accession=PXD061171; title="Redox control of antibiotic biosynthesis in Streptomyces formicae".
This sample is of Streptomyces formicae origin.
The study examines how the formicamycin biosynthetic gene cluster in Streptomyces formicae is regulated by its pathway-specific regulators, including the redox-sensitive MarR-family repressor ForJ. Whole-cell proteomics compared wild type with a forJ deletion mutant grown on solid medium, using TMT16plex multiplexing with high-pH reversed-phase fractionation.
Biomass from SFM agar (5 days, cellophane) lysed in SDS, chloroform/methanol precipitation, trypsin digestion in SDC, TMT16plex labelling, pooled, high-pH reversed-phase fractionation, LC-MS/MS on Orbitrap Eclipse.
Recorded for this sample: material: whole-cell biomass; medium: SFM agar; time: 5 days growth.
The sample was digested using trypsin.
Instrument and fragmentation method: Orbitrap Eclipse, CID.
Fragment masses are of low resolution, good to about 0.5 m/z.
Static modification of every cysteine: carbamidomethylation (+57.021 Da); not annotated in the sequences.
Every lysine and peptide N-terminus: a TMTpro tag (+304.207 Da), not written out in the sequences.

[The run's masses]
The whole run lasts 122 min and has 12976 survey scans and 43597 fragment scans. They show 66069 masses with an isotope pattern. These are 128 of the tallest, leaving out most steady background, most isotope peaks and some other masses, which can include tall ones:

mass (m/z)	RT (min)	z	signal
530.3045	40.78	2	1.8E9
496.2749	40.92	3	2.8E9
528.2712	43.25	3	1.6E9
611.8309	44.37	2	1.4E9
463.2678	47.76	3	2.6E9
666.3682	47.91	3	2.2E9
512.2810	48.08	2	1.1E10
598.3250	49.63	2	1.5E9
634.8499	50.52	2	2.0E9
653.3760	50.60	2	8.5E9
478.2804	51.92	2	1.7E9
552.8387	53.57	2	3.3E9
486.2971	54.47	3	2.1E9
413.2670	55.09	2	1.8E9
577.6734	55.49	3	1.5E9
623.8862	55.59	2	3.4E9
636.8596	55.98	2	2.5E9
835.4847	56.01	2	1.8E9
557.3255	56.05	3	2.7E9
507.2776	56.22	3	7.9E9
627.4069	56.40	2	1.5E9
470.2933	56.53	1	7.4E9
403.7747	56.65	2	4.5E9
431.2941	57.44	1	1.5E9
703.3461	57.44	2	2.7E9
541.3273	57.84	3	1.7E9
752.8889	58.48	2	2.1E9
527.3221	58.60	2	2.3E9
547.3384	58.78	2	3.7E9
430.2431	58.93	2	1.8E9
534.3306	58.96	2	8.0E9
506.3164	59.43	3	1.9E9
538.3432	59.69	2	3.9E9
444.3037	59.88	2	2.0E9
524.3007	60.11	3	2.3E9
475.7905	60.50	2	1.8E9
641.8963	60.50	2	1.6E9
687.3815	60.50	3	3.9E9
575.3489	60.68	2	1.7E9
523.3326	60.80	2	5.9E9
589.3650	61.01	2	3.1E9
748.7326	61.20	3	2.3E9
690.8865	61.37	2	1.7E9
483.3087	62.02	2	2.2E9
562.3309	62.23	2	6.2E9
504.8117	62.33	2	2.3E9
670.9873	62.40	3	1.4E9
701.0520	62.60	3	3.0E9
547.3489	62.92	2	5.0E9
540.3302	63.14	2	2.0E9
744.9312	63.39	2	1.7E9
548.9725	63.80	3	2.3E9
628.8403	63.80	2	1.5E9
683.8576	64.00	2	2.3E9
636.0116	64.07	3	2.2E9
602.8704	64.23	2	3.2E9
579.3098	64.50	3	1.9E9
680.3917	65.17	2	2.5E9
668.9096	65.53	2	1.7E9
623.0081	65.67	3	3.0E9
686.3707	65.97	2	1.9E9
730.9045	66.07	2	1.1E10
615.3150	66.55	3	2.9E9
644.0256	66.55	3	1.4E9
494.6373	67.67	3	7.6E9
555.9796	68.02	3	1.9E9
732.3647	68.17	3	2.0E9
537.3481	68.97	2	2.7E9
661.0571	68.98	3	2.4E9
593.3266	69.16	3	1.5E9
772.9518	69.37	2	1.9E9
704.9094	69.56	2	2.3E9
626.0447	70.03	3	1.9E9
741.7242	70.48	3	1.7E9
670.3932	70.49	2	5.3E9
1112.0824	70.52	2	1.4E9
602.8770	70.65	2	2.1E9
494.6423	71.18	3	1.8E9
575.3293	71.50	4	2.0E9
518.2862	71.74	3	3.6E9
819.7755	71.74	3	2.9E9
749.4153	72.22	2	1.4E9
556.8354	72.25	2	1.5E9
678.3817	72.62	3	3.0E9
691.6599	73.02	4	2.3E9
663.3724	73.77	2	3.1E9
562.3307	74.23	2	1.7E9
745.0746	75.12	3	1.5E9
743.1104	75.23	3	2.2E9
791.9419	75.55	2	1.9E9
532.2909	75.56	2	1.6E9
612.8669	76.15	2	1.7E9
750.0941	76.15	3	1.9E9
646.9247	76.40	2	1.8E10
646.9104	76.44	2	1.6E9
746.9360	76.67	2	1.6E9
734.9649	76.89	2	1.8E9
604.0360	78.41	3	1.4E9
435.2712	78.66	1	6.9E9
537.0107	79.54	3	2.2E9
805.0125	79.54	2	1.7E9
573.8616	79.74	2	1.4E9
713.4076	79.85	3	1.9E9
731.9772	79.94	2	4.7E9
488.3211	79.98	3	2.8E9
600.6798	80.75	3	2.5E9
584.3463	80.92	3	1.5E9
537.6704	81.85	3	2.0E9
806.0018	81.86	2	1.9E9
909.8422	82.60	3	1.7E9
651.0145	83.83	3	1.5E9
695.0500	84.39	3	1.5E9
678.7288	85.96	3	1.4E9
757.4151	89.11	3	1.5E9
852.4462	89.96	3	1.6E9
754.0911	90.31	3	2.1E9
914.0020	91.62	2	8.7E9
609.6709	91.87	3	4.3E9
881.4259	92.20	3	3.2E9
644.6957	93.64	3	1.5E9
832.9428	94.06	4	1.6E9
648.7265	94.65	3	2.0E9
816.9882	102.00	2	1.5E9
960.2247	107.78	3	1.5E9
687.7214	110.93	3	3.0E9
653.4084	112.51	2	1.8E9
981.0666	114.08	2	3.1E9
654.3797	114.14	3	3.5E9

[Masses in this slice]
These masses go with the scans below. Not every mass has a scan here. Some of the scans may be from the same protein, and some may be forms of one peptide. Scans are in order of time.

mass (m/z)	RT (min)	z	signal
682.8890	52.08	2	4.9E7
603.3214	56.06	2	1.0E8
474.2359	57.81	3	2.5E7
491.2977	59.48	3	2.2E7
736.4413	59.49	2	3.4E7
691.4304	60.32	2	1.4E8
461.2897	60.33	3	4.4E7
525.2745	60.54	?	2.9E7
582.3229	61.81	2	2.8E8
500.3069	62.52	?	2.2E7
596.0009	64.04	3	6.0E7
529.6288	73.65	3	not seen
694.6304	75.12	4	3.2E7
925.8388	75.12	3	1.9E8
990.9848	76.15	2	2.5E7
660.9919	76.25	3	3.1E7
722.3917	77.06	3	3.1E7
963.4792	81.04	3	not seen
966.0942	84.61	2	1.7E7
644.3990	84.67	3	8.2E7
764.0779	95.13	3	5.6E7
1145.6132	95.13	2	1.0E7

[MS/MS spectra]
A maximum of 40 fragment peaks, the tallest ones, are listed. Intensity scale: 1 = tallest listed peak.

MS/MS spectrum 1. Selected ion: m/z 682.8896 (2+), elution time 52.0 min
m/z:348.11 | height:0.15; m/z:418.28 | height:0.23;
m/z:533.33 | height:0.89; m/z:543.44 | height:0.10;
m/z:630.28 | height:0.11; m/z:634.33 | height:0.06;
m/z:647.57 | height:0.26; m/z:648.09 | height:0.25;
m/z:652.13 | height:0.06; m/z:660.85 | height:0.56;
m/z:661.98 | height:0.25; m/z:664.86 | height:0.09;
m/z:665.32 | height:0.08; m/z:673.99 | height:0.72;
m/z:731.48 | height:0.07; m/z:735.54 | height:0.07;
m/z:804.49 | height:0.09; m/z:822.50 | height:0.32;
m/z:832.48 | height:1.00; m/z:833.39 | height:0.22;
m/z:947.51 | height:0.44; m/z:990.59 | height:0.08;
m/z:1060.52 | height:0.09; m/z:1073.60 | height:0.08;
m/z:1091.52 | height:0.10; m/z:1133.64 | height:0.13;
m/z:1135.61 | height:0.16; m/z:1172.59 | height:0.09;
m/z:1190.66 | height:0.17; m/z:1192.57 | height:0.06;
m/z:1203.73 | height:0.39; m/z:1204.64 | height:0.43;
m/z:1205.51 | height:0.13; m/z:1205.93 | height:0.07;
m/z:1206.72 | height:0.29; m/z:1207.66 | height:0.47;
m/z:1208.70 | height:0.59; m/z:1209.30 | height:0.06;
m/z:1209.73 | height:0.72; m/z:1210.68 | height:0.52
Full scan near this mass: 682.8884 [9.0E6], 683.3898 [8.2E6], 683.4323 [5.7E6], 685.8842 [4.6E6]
Fragment assignments: 543.44 [y5], 630.28 [y6 +S], 731.48 [y7 +T], 832.48 [y8 +T], 947.51 [y9 +D], 418.28 [b1 +L], 533.33 [b2 +D], 634.33 [b3 +T], 735.54 [b4 +T], 822.50 [b5 +S], 990.59 [b7 +PA], 1091.52 [b8 +T], 1190.66 [b9 +V], 804.49 [b5-H2O], 1073.60 [b8-H2O], 1172.59 [b9-H2O], 673.99 [precursor-H2O(2+)], 833.39 [y8 isotope]
Possible peptides:
- LDTTSPATVR, 0.99
From: Deacetylase (Secreted protein) (KY5_6402c, A0A291QHY7)

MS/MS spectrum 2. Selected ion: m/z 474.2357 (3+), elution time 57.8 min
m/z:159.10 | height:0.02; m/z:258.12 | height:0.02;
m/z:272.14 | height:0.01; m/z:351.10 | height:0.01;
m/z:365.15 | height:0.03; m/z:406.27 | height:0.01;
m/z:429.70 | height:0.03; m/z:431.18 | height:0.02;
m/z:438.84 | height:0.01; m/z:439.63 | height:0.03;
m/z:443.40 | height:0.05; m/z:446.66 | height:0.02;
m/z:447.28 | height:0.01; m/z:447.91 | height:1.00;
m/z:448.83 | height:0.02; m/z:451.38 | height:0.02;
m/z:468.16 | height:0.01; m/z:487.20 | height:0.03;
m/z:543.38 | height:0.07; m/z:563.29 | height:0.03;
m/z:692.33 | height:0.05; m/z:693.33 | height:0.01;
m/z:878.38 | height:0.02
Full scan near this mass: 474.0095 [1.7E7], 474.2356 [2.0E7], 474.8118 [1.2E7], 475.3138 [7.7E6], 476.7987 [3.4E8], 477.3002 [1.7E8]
Fragment assignments: 563.29 [y4], 692.33 [y5 +E], 878.38 [y6 +W], 439.63 [y6(2+)], 406.27 [b1 +T], 543.38 [b2 +H], 365.15 [b3(2+) +W], 429.70 [b4(2+) +E], 487.20 [b5(2+) +D], 159.10 [imm W], 693.33 [y5 isotope]
Possible peptides:
- THWEDWSR, 0.99
From: Aminodeoxyfutalosine synthase (mqnE, A0ABY3WGR0)

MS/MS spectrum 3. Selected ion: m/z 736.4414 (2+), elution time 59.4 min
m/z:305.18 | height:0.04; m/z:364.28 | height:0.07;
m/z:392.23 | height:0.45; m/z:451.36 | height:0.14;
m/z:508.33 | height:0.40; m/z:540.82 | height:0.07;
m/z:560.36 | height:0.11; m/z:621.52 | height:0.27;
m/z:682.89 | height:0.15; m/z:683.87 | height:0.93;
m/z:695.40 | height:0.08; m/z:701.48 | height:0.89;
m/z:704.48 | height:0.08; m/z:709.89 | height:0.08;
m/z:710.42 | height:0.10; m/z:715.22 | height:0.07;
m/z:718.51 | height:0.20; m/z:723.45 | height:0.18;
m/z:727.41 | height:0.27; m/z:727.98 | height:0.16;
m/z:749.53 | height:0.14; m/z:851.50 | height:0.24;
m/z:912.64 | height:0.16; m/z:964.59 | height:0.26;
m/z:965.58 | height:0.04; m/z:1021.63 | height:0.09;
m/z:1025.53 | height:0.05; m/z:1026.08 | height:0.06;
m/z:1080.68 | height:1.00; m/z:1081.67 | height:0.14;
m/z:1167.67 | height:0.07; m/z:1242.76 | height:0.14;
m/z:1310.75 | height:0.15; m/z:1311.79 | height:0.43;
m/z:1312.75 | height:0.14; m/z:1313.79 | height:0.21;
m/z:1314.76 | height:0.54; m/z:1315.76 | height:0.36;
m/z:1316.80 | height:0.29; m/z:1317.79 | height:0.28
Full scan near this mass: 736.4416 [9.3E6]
Fragment assignments: 451.36 [y1 +K], 508.33 [y2 +G], 621.52 [y3 +L], 749.53 [y4 +Q], 912.64 [y5 +Y], 1080.68 [y7 +PA], 540.82 [y7(2+)], 392.23 [b1 +S], 560.36 [b3 +PA], 723.45 [b4 +Y], 851.50 [b5 +Q], 964.59 [b6 +L], 1021.63 [b7 +G], 364.28 [a1], 695.40 [a4], 727.41 [precursor-H2O(2+)], 1081.67 [y7 isotope]
Possible peptides:
- SPAYQLGK, 0.99
From: Ubiquinone biosynthesis monooxygenase UbiB (KY5_5313c, A0A291QF47)

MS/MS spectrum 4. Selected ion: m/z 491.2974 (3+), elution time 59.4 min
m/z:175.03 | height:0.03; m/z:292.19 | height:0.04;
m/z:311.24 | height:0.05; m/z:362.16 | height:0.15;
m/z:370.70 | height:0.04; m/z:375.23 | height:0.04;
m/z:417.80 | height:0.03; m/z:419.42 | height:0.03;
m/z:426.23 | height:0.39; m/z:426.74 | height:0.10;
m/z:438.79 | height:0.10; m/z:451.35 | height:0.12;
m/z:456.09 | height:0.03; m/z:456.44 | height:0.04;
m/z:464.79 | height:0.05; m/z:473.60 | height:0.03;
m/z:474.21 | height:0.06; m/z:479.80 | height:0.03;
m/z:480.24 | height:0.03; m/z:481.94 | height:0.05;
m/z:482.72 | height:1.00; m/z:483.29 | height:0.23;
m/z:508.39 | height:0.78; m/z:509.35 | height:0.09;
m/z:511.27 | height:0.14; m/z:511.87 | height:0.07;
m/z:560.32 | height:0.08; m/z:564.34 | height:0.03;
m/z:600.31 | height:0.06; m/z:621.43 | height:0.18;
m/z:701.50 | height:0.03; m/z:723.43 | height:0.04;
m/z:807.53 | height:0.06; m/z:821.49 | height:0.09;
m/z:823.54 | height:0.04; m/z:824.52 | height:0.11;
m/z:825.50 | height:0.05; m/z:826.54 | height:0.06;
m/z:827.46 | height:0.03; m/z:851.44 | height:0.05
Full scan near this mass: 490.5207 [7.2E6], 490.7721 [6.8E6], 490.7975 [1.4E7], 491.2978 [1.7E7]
Same neutral mass as scan 3, in a different charge state and at about the same time. Recurring here: scan 3's b3, b4, b5, y1, y2 and y3.
Fragment assignments: 451.35 [y1 +K], 508.39 [y2 +G], 621.43 [y3 +L], 311.24 [y3(2+)], 375.23 [y4(2+) +Q], 560.32 [b3 +SPA], 723.43 [b4 +Y], 362.16 [b4(2+)], 851.44 [b5 +Q], 426.23 [b5(2+)], 482.72 [b6(2+) +L], 511.27 [b7(2+) +G], 509.35 [y2 isotope]
Possible peptides:
- SPAYQLGK, 0.99
From: Ubiquinone biosynthesis monooxygenase UbiB (KY5_5313c, A0A291QF47)

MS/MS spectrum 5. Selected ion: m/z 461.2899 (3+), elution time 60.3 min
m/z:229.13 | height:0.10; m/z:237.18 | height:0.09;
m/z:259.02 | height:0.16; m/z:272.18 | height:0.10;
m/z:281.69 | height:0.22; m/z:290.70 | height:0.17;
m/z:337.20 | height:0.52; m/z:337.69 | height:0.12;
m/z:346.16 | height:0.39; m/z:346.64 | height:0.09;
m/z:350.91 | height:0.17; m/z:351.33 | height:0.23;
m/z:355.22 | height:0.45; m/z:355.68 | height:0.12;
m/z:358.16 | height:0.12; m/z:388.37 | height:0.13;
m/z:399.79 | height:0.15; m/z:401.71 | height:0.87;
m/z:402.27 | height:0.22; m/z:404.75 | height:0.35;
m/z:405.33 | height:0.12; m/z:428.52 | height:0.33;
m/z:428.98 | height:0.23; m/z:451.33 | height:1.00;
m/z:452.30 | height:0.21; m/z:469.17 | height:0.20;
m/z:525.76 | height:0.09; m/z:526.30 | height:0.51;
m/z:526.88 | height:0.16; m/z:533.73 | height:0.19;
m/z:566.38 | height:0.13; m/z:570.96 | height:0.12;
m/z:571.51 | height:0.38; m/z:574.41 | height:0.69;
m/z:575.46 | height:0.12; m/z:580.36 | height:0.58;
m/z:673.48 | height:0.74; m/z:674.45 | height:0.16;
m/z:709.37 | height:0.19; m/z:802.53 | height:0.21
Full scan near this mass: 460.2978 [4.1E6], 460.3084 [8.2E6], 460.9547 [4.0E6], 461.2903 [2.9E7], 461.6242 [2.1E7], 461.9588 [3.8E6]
Fragment assignments: 451.33 [y1 +K], 580.36 [y2 +E], 290.70 [y2(2+)], 709.37 [y3 +E], 355.22 [y3(2+)], 404.75 [y4(2+) +V], 574.41 [b3 +VAV], 673.48 [b4 +V], 337.20 [b4(2+)], 802.53 [b5 +E], 401.71 [b5(2+)], 452.30 [y1 isotope], 575.46 [b3 isotope], 674.45 [b4 isotope]
Possible peptides:
- VAVVEEK, 0.98
From: Dihydrolipoyl dehydrogenase (KY5_0322, A0A291Q0T0)

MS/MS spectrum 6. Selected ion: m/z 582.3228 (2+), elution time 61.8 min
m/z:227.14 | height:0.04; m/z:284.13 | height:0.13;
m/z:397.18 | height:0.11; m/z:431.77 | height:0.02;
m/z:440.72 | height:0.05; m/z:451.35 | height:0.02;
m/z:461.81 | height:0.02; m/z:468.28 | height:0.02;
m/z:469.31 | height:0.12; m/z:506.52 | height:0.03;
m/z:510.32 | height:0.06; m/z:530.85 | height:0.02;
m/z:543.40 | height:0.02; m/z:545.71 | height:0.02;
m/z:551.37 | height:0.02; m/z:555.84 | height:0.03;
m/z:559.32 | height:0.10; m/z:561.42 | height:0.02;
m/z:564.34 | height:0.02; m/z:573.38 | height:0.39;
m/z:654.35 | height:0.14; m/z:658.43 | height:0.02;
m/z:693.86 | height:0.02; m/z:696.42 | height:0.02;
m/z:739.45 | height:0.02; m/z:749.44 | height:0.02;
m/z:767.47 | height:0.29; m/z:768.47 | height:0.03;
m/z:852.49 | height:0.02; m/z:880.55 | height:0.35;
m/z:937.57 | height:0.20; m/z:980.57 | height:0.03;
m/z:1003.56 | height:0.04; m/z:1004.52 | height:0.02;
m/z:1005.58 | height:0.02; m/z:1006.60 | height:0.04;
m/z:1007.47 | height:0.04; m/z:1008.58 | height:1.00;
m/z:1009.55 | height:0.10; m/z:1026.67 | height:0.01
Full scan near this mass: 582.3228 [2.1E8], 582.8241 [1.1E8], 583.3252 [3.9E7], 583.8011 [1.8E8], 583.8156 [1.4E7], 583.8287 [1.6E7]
Fragment assignments: 227.14 [y2 +AH], 284.13 [y3 +G], 397.18 [y4 +I], 510.32 [y5 +I], 468.28 [b1 +Y], 654.35 [b3 +GE], 767.47 [b4 +I], 880.55 [b5 +I], 937.57 [b6 +G], 1008.58 [b7 +A], 749.44 [b4-H2O], 980.57 [a7], 573.38 [precursor-H2O(2+)], 768.47 [b4 isotope], 1009.55 [b7 isotope]
Possible peptides:
- YGEIIGAH, 0.99
From: Dihydrolipoyl dehydrogenase (KY5_0322, A0A291Q0T0)

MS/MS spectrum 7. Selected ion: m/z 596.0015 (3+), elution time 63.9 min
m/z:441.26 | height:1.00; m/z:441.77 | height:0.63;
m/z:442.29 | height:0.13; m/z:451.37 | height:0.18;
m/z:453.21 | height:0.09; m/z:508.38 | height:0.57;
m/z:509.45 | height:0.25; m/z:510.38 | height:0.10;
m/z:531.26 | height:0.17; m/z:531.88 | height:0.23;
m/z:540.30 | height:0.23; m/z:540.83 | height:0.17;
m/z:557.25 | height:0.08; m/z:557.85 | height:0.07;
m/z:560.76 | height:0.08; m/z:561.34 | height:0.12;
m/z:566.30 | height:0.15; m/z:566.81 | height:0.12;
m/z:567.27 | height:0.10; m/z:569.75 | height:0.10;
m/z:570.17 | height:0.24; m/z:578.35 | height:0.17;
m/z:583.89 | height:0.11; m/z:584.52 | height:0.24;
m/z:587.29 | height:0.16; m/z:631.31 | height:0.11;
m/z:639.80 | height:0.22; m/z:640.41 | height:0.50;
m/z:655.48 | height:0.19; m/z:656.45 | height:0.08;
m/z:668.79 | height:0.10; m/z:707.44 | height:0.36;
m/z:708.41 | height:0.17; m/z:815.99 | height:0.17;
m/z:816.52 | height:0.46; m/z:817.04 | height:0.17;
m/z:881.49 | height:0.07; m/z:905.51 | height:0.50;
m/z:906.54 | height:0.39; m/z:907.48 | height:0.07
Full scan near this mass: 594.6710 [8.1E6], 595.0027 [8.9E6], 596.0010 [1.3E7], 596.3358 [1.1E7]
Fragment assignments: 451.37 [y1 +K], 508.38 [y2 +G], 655.48 [y3 +F], 881.49 [y5 +PE], 441.26 [y5(2+)], 540.30 [y7(2+) +PT], 583.89 [y8(2+) +S], 707.44 [b4], 905.51 [b6 +PT], 453.21 [b6(2+)], 566.30 [b8(2+) +PE], 639.80 [b9(2+) +F], 509.45 [y2 isotope], 656.45 [y3 isotope], 708.41 [b4 isotope]
Possible peptides:
- DVTSPTPEFGK, 0.99
From: Zinc metalloproteinase / aureolysin (KY5_6977c, A0A291QKM1)

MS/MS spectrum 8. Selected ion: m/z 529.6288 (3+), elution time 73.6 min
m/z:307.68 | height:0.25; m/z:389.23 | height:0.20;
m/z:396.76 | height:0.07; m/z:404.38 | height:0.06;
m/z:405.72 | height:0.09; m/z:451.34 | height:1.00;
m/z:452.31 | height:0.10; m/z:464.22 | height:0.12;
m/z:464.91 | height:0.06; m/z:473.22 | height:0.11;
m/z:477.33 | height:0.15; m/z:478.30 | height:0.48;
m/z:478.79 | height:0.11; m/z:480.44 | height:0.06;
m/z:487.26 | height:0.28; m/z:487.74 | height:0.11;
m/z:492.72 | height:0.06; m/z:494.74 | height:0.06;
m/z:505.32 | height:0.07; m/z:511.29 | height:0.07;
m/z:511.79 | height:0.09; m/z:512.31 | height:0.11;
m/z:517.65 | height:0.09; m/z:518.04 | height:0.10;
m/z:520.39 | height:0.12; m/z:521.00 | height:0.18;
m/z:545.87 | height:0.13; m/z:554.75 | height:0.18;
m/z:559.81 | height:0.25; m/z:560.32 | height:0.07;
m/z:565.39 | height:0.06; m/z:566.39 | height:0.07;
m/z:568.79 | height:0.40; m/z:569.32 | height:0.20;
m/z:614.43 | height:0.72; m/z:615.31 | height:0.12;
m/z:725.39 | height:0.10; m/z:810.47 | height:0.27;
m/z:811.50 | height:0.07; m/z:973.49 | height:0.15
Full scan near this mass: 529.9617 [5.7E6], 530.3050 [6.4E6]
Fragment assignments: 451.34 [y1 +K], 614.43 [y2 +Y], 307.68 [y2(2+)], 389.23 [y3(2+) +Y], 810.47 [b4], 405.72 [b4(2+)], 973.49 [b5 +Y], 487.26 [b5(2+)], 568.79 [b6(2+) +Y], 396.76 [b4-H2O(2+)], 478.30 [b5-H2O(2+)], 559.81 [b6-H2O(2+)], 452.31 [y1 isotope], 615.31 [y2 isotope], 811.50 [b4 isotope]
Possible peptides:
- QVYDYYK, 0.90
From: Zinc metalloproteinase / aureolysin (KY5_6977c, A0A291QKM1)

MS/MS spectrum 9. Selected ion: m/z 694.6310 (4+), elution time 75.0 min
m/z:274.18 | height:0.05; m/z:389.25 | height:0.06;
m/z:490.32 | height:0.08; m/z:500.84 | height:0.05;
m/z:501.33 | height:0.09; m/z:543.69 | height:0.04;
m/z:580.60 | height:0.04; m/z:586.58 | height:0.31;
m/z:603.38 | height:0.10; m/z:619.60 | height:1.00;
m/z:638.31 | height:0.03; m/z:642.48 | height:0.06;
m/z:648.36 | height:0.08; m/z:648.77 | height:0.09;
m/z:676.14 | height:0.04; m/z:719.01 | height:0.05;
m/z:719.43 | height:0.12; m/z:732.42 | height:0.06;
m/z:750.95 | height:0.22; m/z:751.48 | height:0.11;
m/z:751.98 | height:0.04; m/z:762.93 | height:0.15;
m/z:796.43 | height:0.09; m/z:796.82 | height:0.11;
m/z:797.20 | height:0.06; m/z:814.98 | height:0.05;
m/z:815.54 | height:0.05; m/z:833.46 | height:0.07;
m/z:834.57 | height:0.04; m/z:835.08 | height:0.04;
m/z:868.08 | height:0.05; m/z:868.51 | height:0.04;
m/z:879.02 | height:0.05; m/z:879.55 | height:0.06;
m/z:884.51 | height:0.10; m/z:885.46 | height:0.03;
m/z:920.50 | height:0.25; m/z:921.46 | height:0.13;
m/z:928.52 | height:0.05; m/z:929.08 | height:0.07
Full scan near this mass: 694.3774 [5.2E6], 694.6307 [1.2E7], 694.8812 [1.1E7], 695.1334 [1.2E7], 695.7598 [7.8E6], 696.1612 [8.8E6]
Fragment assignments: 274.18 [y2 +VR], 389.25 [y3 +D], 490.32 [y4 +T], 603.38 [y5 +I], 732.42 [y6 +E], 833.46 [y7 +T], 920.50 [y8 +S], 638.31 [y11(2+) +QQV], 750.95 [b8(2+)], 814.98 [b9(2+) +Q], 879.02 [b10(2+) +Q], 928.52 [b11(2+) +V], 501.33 [y9-H2O(2+)], 834.57 [y7 isotope], 921.46 [y8 isotope]
Possible peptides:
- VYTDKDGIQQVSTEITDVR, 0.99
From: Zinc metalloproteinase / aureolysin (KY5_6977c, A0A291QKM1)

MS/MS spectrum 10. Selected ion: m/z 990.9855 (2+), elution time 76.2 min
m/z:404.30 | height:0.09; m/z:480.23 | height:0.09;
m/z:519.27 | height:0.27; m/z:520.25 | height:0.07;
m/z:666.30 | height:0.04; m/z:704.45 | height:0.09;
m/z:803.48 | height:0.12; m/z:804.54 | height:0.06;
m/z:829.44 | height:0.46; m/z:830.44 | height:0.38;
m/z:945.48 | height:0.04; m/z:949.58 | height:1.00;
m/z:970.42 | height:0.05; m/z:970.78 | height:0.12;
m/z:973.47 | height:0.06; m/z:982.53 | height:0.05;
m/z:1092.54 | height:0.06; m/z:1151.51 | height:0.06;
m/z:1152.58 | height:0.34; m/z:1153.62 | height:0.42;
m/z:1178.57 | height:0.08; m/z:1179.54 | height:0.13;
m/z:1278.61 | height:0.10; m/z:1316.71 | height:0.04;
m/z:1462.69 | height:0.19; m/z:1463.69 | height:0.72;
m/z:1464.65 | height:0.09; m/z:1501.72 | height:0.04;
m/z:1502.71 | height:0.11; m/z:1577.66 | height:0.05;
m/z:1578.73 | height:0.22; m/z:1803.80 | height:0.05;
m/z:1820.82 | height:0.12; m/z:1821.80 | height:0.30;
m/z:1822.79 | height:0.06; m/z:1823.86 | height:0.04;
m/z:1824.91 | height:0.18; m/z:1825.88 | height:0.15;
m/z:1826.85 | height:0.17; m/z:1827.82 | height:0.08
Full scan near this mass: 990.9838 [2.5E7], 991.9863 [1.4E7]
Fragment assignments: 480.23 [y4], 666.30 [y6 +GE], 829.44 [y7 +Y], 1178.57 [y10 +SFD], 1462.69 [y13 +GQV], 1577.66 [y14 +D], 404.30 [b1 +V], 519.27 [b2 +D], 704.45 [b4 +GQ], 803.48 [b5 +V], 1152.58 [b8 +SFD], 1501.72 [b11 +YGE], 520.25 [b2 isotope], 804.54 [b5 isotope]
Possible peptides:
- VDGQVSFDYGEAFSR, 0.99
From: Dihydrolipoyl dehydrogenase (KY5_0322, A0A291Q0T0)

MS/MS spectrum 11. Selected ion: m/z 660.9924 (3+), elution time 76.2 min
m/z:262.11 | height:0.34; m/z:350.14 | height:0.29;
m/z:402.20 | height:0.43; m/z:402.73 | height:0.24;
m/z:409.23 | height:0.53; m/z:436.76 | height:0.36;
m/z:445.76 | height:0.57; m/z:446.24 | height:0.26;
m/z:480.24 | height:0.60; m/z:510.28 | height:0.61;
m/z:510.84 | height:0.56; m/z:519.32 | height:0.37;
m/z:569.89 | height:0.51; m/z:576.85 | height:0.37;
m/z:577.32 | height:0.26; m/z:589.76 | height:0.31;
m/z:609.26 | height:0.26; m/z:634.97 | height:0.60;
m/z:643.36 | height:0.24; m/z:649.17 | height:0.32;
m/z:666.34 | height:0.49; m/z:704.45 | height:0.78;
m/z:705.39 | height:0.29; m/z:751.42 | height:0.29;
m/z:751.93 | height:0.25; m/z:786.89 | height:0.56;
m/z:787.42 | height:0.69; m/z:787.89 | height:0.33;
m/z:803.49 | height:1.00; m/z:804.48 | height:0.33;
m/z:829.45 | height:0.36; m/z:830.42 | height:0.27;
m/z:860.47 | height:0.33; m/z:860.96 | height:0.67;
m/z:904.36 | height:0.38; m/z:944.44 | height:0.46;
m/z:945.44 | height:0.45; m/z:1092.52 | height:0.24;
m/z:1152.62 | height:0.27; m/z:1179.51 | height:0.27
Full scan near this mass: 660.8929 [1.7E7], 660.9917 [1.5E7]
Same neutral mass as scan 10, at another charge and at about the same time. Recurring here: scan 10's b4, b5, b8, y4, y6 and y7.
Fragment assignments: 262.11 [y2 +SR], 409.23 [y3 +F], 480.24 [y4 +A], 609.26 [y5 +E], 666.34 [y6 +G], 829.45 [y7 +Y], 944.44 [y8 +D], 589.76 [y10(2+) +SF], 704.45 [b4], 803.49 [b5 +V], 446.24 [b6(2+) +S], 1152.62 [b8 +FD], 576.85 [b8(2+)], 751.42 [b11(2+) +YGE], 786.89 [b12(2+) +A], 860.47 [b13(2+) +F], 904.36 [b14(2+) +S], 510.28 [b7-H2O(2+)], 519.32 [b2 or b7(2+)], 705.39 [b4 isotope], 804.48 [b5 isotope]
Possible peptides:
- VDGQVSFDYGEAFSR, 0.99
From: Dihydrolipoyl dehydrogenase (KY5_0322, A0A291Q0T0)

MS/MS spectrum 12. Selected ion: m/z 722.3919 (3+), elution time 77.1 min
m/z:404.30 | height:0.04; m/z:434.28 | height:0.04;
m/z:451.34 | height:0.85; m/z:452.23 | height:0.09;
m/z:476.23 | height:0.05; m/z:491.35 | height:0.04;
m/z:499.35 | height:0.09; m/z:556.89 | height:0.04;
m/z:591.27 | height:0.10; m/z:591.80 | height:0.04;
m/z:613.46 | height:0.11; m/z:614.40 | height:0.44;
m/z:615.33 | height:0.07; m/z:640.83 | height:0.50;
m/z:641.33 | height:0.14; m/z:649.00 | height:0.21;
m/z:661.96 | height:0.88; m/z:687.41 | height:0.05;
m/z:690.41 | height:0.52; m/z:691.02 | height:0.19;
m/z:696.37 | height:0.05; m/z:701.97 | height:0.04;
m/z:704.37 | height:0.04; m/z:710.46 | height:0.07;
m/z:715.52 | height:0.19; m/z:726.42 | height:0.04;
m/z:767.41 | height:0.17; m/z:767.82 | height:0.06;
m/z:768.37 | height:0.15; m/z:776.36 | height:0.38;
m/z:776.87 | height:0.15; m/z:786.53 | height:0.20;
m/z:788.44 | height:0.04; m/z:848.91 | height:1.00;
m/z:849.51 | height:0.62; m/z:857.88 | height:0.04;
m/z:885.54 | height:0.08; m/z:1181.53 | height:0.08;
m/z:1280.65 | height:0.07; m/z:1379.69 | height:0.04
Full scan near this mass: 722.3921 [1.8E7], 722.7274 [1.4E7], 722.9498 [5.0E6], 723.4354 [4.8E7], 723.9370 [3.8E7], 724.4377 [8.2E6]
Fragment assignments: 451.34 [y1 +K], 614.40 [y2 +Y], 715.52 [y3 +T], 786.53 [y4 +A], 885.54 [y5 +V], 404.30 [b1 +V], 491.35 [b2 +S], 788.44 [b5 +PEA], 476.23 [b6(2+) +Y], 1181.53 [b8 +DD], 591.27 [b8(2+)], 1280.65 [b9 +V], 640.83 [b9(2+)], 1379.69 [b10 +V], 690.41 [b10(2+)], 776.36 [b12(2+) +AT], 857.88 [b13(2+) +Y], 434.28 [y1-NH3], 767.41 [b12-H2O(2+)], 848.91 [b13-H2O(2+)], 452.23 [y1 isotope], 615.33 [y2 isotope]
Possible peptides:
- VSPEAYDDVVATYK, 0.99
From: Succinate dehydrogenase cytochrome b-556 subunit (KY5_4961c, A0A291QE49)

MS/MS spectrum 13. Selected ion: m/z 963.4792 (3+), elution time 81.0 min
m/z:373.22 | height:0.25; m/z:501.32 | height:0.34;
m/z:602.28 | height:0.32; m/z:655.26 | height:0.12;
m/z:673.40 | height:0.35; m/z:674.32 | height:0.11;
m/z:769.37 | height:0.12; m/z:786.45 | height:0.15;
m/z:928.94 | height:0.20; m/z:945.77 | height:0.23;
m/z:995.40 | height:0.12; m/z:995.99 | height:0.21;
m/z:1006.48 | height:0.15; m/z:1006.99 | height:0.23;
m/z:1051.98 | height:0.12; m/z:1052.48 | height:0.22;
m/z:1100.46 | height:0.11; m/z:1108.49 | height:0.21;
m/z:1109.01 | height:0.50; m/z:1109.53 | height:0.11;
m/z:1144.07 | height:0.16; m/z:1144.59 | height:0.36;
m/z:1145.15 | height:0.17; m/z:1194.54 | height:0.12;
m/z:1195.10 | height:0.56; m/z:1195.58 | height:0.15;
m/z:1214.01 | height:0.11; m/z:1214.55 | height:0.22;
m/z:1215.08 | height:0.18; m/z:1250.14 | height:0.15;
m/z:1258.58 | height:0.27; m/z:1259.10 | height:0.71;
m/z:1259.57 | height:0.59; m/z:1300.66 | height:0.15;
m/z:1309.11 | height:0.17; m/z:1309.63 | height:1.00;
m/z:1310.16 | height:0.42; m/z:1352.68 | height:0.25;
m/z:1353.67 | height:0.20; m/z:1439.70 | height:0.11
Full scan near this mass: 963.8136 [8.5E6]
Fragment assignments: 373.22 [y3 +TPR], 501.32 [y5 +GA], 602.28 [y6 +T], 673.40 [y7 +A], 786.45 [y8 +I], 1352.68 [b11], 1439.70 [b12 +S], 995.40 [b16(2+)], 1052.48 [b17(2+) +I], 1109.01 [b18(2+) +I], 1144.07 [b19(2+) +A], 1194.54 [b20(2+) +T], 1259.10 [b22(2+) +GA], 1309.63 [b23(2+) +T], 655.26 [y7-H2O], 1214.01 [b21-H2O(2+)], 769.37 [y14(2+) or y8-NH3], 674.32 [y7 isotope], 1353.67 [b11 isotope]
Possible peptides:
- VEGSDGTTSTLSFENCIIATGATPR, 0.90
From: Dihydrolipoyl dehydrogenase (KY5_0322, A0A291Q0T0)

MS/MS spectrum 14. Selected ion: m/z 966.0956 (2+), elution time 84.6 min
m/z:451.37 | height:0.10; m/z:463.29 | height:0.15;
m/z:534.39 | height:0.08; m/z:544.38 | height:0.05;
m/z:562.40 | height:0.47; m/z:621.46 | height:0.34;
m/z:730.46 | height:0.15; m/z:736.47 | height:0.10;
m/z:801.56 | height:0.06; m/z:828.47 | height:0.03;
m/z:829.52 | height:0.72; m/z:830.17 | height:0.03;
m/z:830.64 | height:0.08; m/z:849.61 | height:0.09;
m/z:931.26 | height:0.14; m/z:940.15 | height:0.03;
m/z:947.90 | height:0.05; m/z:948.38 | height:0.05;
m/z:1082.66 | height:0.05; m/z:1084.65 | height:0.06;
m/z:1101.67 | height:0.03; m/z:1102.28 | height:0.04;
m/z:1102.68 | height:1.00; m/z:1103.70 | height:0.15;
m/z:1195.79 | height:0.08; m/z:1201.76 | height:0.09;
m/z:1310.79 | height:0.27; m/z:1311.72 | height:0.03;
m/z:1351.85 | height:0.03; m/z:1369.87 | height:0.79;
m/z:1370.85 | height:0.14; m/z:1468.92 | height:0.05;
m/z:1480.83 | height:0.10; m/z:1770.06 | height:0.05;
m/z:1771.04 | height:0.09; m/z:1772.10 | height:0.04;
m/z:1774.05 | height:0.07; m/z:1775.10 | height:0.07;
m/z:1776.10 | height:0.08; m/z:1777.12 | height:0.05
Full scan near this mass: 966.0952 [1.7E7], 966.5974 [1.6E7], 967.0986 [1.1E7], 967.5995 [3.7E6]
Fragment assignments: 451.37 [y1 +K], 621.46 [y3 +GL], 736.47 [y4 +D], 849.61 [y5 +I], 1102.68 [y8 +PGV], 1201.76 [y9 +V], 1369.87 [y11 +PA], 1468.92 [y12 +V], 463.29 [b2 +GT], 562.40 [b3 +V], 730.46 [b5 +PA], 829.52 [b6 +V], 1082.66 [b9 +PGV], 1195.79 [b10 +I], 1310.79 [b11 +D], 1480.83 [b13 +GL], 1084.65 [y8-H2O], 1351.85 [y11-H2O], 544.38 [b3-H2O], 534.39 [a3], 801.56 [a6], 1103.70 [y8 isotope], 1311.72 [b11 isotope], 1370.85 [y11 isotope]
Possible peptides:
- GTVPAVPGVIDGLK, 0.99
From: Deacetylase (Secreted protein) (KY5_6402c, A0A291QHY7)

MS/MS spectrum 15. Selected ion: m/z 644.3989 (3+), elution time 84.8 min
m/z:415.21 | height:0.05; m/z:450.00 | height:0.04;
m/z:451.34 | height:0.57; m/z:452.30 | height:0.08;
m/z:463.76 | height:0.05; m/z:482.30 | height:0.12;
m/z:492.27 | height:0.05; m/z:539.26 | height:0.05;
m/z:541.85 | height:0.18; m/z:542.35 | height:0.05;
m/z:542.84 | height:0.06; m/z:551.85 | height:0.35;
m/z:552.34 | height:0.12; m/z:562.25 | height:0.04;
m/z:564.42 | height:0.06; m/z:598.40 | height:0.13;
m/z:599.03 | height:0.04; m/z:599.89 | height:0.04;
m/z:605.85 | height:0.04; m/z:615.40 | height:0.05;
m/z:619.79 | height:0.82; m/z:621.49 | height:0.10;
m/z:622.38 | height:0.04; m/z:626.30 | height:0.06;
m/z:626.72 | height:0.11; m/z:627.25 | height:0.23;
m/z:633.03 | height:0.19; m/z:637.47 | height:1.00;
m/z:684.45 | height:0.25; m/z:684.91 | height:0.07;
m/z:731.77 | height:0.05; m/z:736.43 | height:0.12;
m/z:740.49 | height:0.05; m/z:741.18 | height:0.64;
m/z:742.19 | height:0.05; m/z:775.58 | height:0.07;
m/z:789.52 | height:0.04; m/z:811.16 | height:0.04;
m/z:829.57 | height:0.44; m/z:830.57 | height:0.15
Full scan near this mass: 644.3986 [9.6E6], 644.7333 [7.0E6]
Same neutral mass as scan 14, in a different charge state and at about the same time. Shared peaks include scan 14's b6, y1, y3 and y4.
Fragment assignments: 451.34 [y1 +K], 564.42 [y2 +L], 621.49 [y3 +G], 736.43 [y4 +D], 551.85 [y8(2+)], 829.57 [b6], 541.85 [b9(2+) +PGV], 598.40 [b10(2+) +I], 684.45 [b12(2+) +DG], 741.18 [b13(2+) +L], 452.30 [y1 isotope], 622.38 [y3 isotope], 830.57 [b6 isotope]
Possible peptides:
- GTVPAVPGVIDGLK, 0.99
From: Deacetylase (Secreted protein) (KY5_6402c, A0A291QHY7)

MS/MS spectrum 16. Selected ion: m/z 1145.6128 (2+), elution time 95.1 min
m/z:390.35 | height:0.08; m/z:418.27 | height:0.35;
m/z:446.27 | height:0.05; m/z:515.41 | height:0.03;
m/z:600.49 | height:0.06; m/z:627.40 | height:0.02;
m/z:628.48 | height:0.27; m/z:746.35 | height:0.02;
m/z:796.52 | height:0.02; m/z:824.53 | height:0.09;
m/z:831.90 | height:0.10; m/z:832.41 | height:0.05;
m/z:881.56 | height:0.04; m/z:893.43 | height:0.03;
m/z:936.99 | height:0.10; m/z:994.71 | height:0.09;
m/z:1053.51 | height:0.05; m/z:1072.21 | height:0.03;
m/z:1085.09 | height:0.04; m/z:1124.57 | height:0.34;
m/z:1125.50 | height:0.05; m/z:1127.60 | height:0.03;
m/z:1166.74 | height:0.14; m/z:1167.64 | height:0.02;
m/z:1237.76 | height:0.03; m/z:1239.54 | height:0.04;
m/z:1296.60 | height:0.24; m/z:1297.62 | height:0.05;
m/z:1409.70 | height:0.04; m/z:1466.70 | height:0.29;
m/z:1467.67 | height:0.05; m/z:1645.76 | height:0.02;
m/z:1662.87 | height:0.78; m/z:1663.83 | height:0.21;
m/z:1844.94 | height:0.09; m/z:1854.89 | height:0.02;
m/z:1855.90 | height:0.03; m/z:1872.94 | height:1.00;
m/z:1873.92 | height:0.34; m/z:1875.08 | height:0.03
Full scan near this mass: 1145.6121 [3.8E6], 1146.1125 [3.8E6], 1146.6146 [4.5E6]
Fragment assignments: 446.27 [y4], 746.35 [y7 +AND], 893.43 [y8 +F], 1053.51 [y9 +C], 1124.57 [y10 +A], 1239.54 [y11 +D], 1296.60 [y12 +G], 1409.70 [y13 +I], 1466.70 [y14 +G], 1662.87 [y16 +PV], 831.90 [y16(2+)], 1872.94 [y18 +PL], 936.99 [y18(2+)], 418.27 [b1 +L], 515.41 [b2 +P], 628.48 [b3 +L], 824.53 [b5 +PV], 881.56 [b6 +G], 994.71 [b7 +I], 1166.74 [b9 +GD], 1237.76 [b10 +A], 1844.94 [b15], 1645.76 [y16-NH3], 1854.89 [y18-H2O], 1855.90 [y18-NH3], 390.35 [a1], 600.49 [a3], 796.52 [a5], 1125.50 [y10 isotope], 1167.64 [b9 isotope], 1297.62 [y12 isotope], 1467.67 [y14 isotope], 1663.83 [y16 isotope], 1873.92 [y18 isotope]
Possible peptides:
- LPLPVGIGDACFANDVTAR, 0.99
From: 2-epi-5-epi-valiolone synthase (KY5_0702, A0A291Q1V0)

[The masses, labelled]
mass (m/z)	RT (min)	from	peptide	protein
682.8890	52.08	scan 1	LDTTSPATVR	Deacetylase (Secreted protein) (A0A291QHY7)
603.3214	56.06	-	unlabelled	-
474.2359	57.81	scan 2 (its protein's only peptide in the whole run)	THWEDWSR	mqnE (rests on one peptide)
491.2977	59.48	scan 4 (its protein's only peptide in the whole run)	SPAYQLGK	Ubiquinone biosynthesis monooxygenase UbiB (A0A291QF47) (rests on one peptide)
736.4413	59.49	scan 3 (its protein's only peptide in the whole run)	SPAYQLGK	Ubiquinone biosynthesis monooxygenase UbiB (A0A291QF47) (rests on one peptide)
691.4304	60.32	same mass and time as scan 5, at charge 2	VAVVEEK	Dihydrolipoyl dehydrogenase (A0A291Q0T0)
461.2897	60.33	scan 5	VAVVEEK	Dihydrolipoyl dehydrogenase (A0A291Q0T0)
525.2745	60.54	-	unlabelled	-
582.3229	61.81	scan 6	YGEIIGAH	Dihydrolipoyl dehydrogenase (A0A291Q0T0)
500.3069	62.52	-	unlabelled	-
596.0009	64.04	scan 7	DVTSPTPEFGK	Zinc metalloproteinase / aureolysin (A0A291QKM1)
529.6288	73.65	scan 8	QVYDYYK	Zinc metalloproteinase / aureolysin (A0A291QKM1)
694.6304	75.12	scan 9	VYTDKDGIQQVSTEITDVR	Zinc metalloproteinase / aureolysin (A0A291QKM1)
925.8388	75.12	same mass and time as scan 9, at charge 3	VYTDKDGIQQVSTEITDVR	Zinc metalloproteinase / aureolysin (A0A291QKM1)
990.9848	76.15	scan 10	VDGQVSFDYGEAFSR	Dihydrolipoyl dehydrogenase (A0A291Q0T0)
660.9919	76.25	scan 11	VDGQVSFDYGEAFSR	Dihydrolipoyl dehydrogenase (A0A291Q0T0)
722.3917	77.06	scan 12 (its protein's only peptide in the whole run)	VSPEAYDDVVATYK	Succinate dehydrogenase cytochrome b-556 subunit (A0A291QE49) (rests on one peptide)
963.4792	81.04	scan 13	VEGSDGTTSTLSFENCIIATGATPR	Dihydrolipoyl dehydrogenase (A0A291Q0T0)
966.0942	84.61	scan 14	GTVPAVPGVIDGLK	Deacetylase (Secreted protein) (A0A291QHY7)
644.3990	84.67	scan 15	GTVPAVPGVIDGLK	Deacetylase (Secreted protein) (A0A291QHY7)
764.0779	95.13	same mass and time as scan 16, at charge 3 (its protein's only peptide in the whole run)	LPLPVGIGDACFANDVTAR	2-epi-5-epi-valiolone synthase (A0A291Q1V0) (rests on one peptide)
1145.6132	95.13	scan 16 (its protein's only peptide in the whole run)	LPLPVGIGDACFANDVTAR	2-epi-5-epi-valiolone synthase (A0A291Q1V0) (rests on one peptide)

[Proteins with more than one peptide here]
- Scans 1, 14 and 15: 2 peptides of Deacetylase (Secreted protein) (KY5_6402c, A0A291QHY7). These scans cover residues 47-56 and 236-249 of its 274 residues.
- Scans 5, 6, 10, 11 and 13: 4 peptides of Dihydrolipoyl dehydrogenase (KY5_0322, A0A291Q0T0). These scans cover residues 30-36, 74-88, 126-150 and 406-413 of its 467 residues.
- Scans 7, 8 and 9: 3 peptides of Zinc metalloproteinase / aureolysin (KY5_6977c, A0A291QKM1). These scans cover residues 360-370, 386-392 and 787-805 of its 951 residues.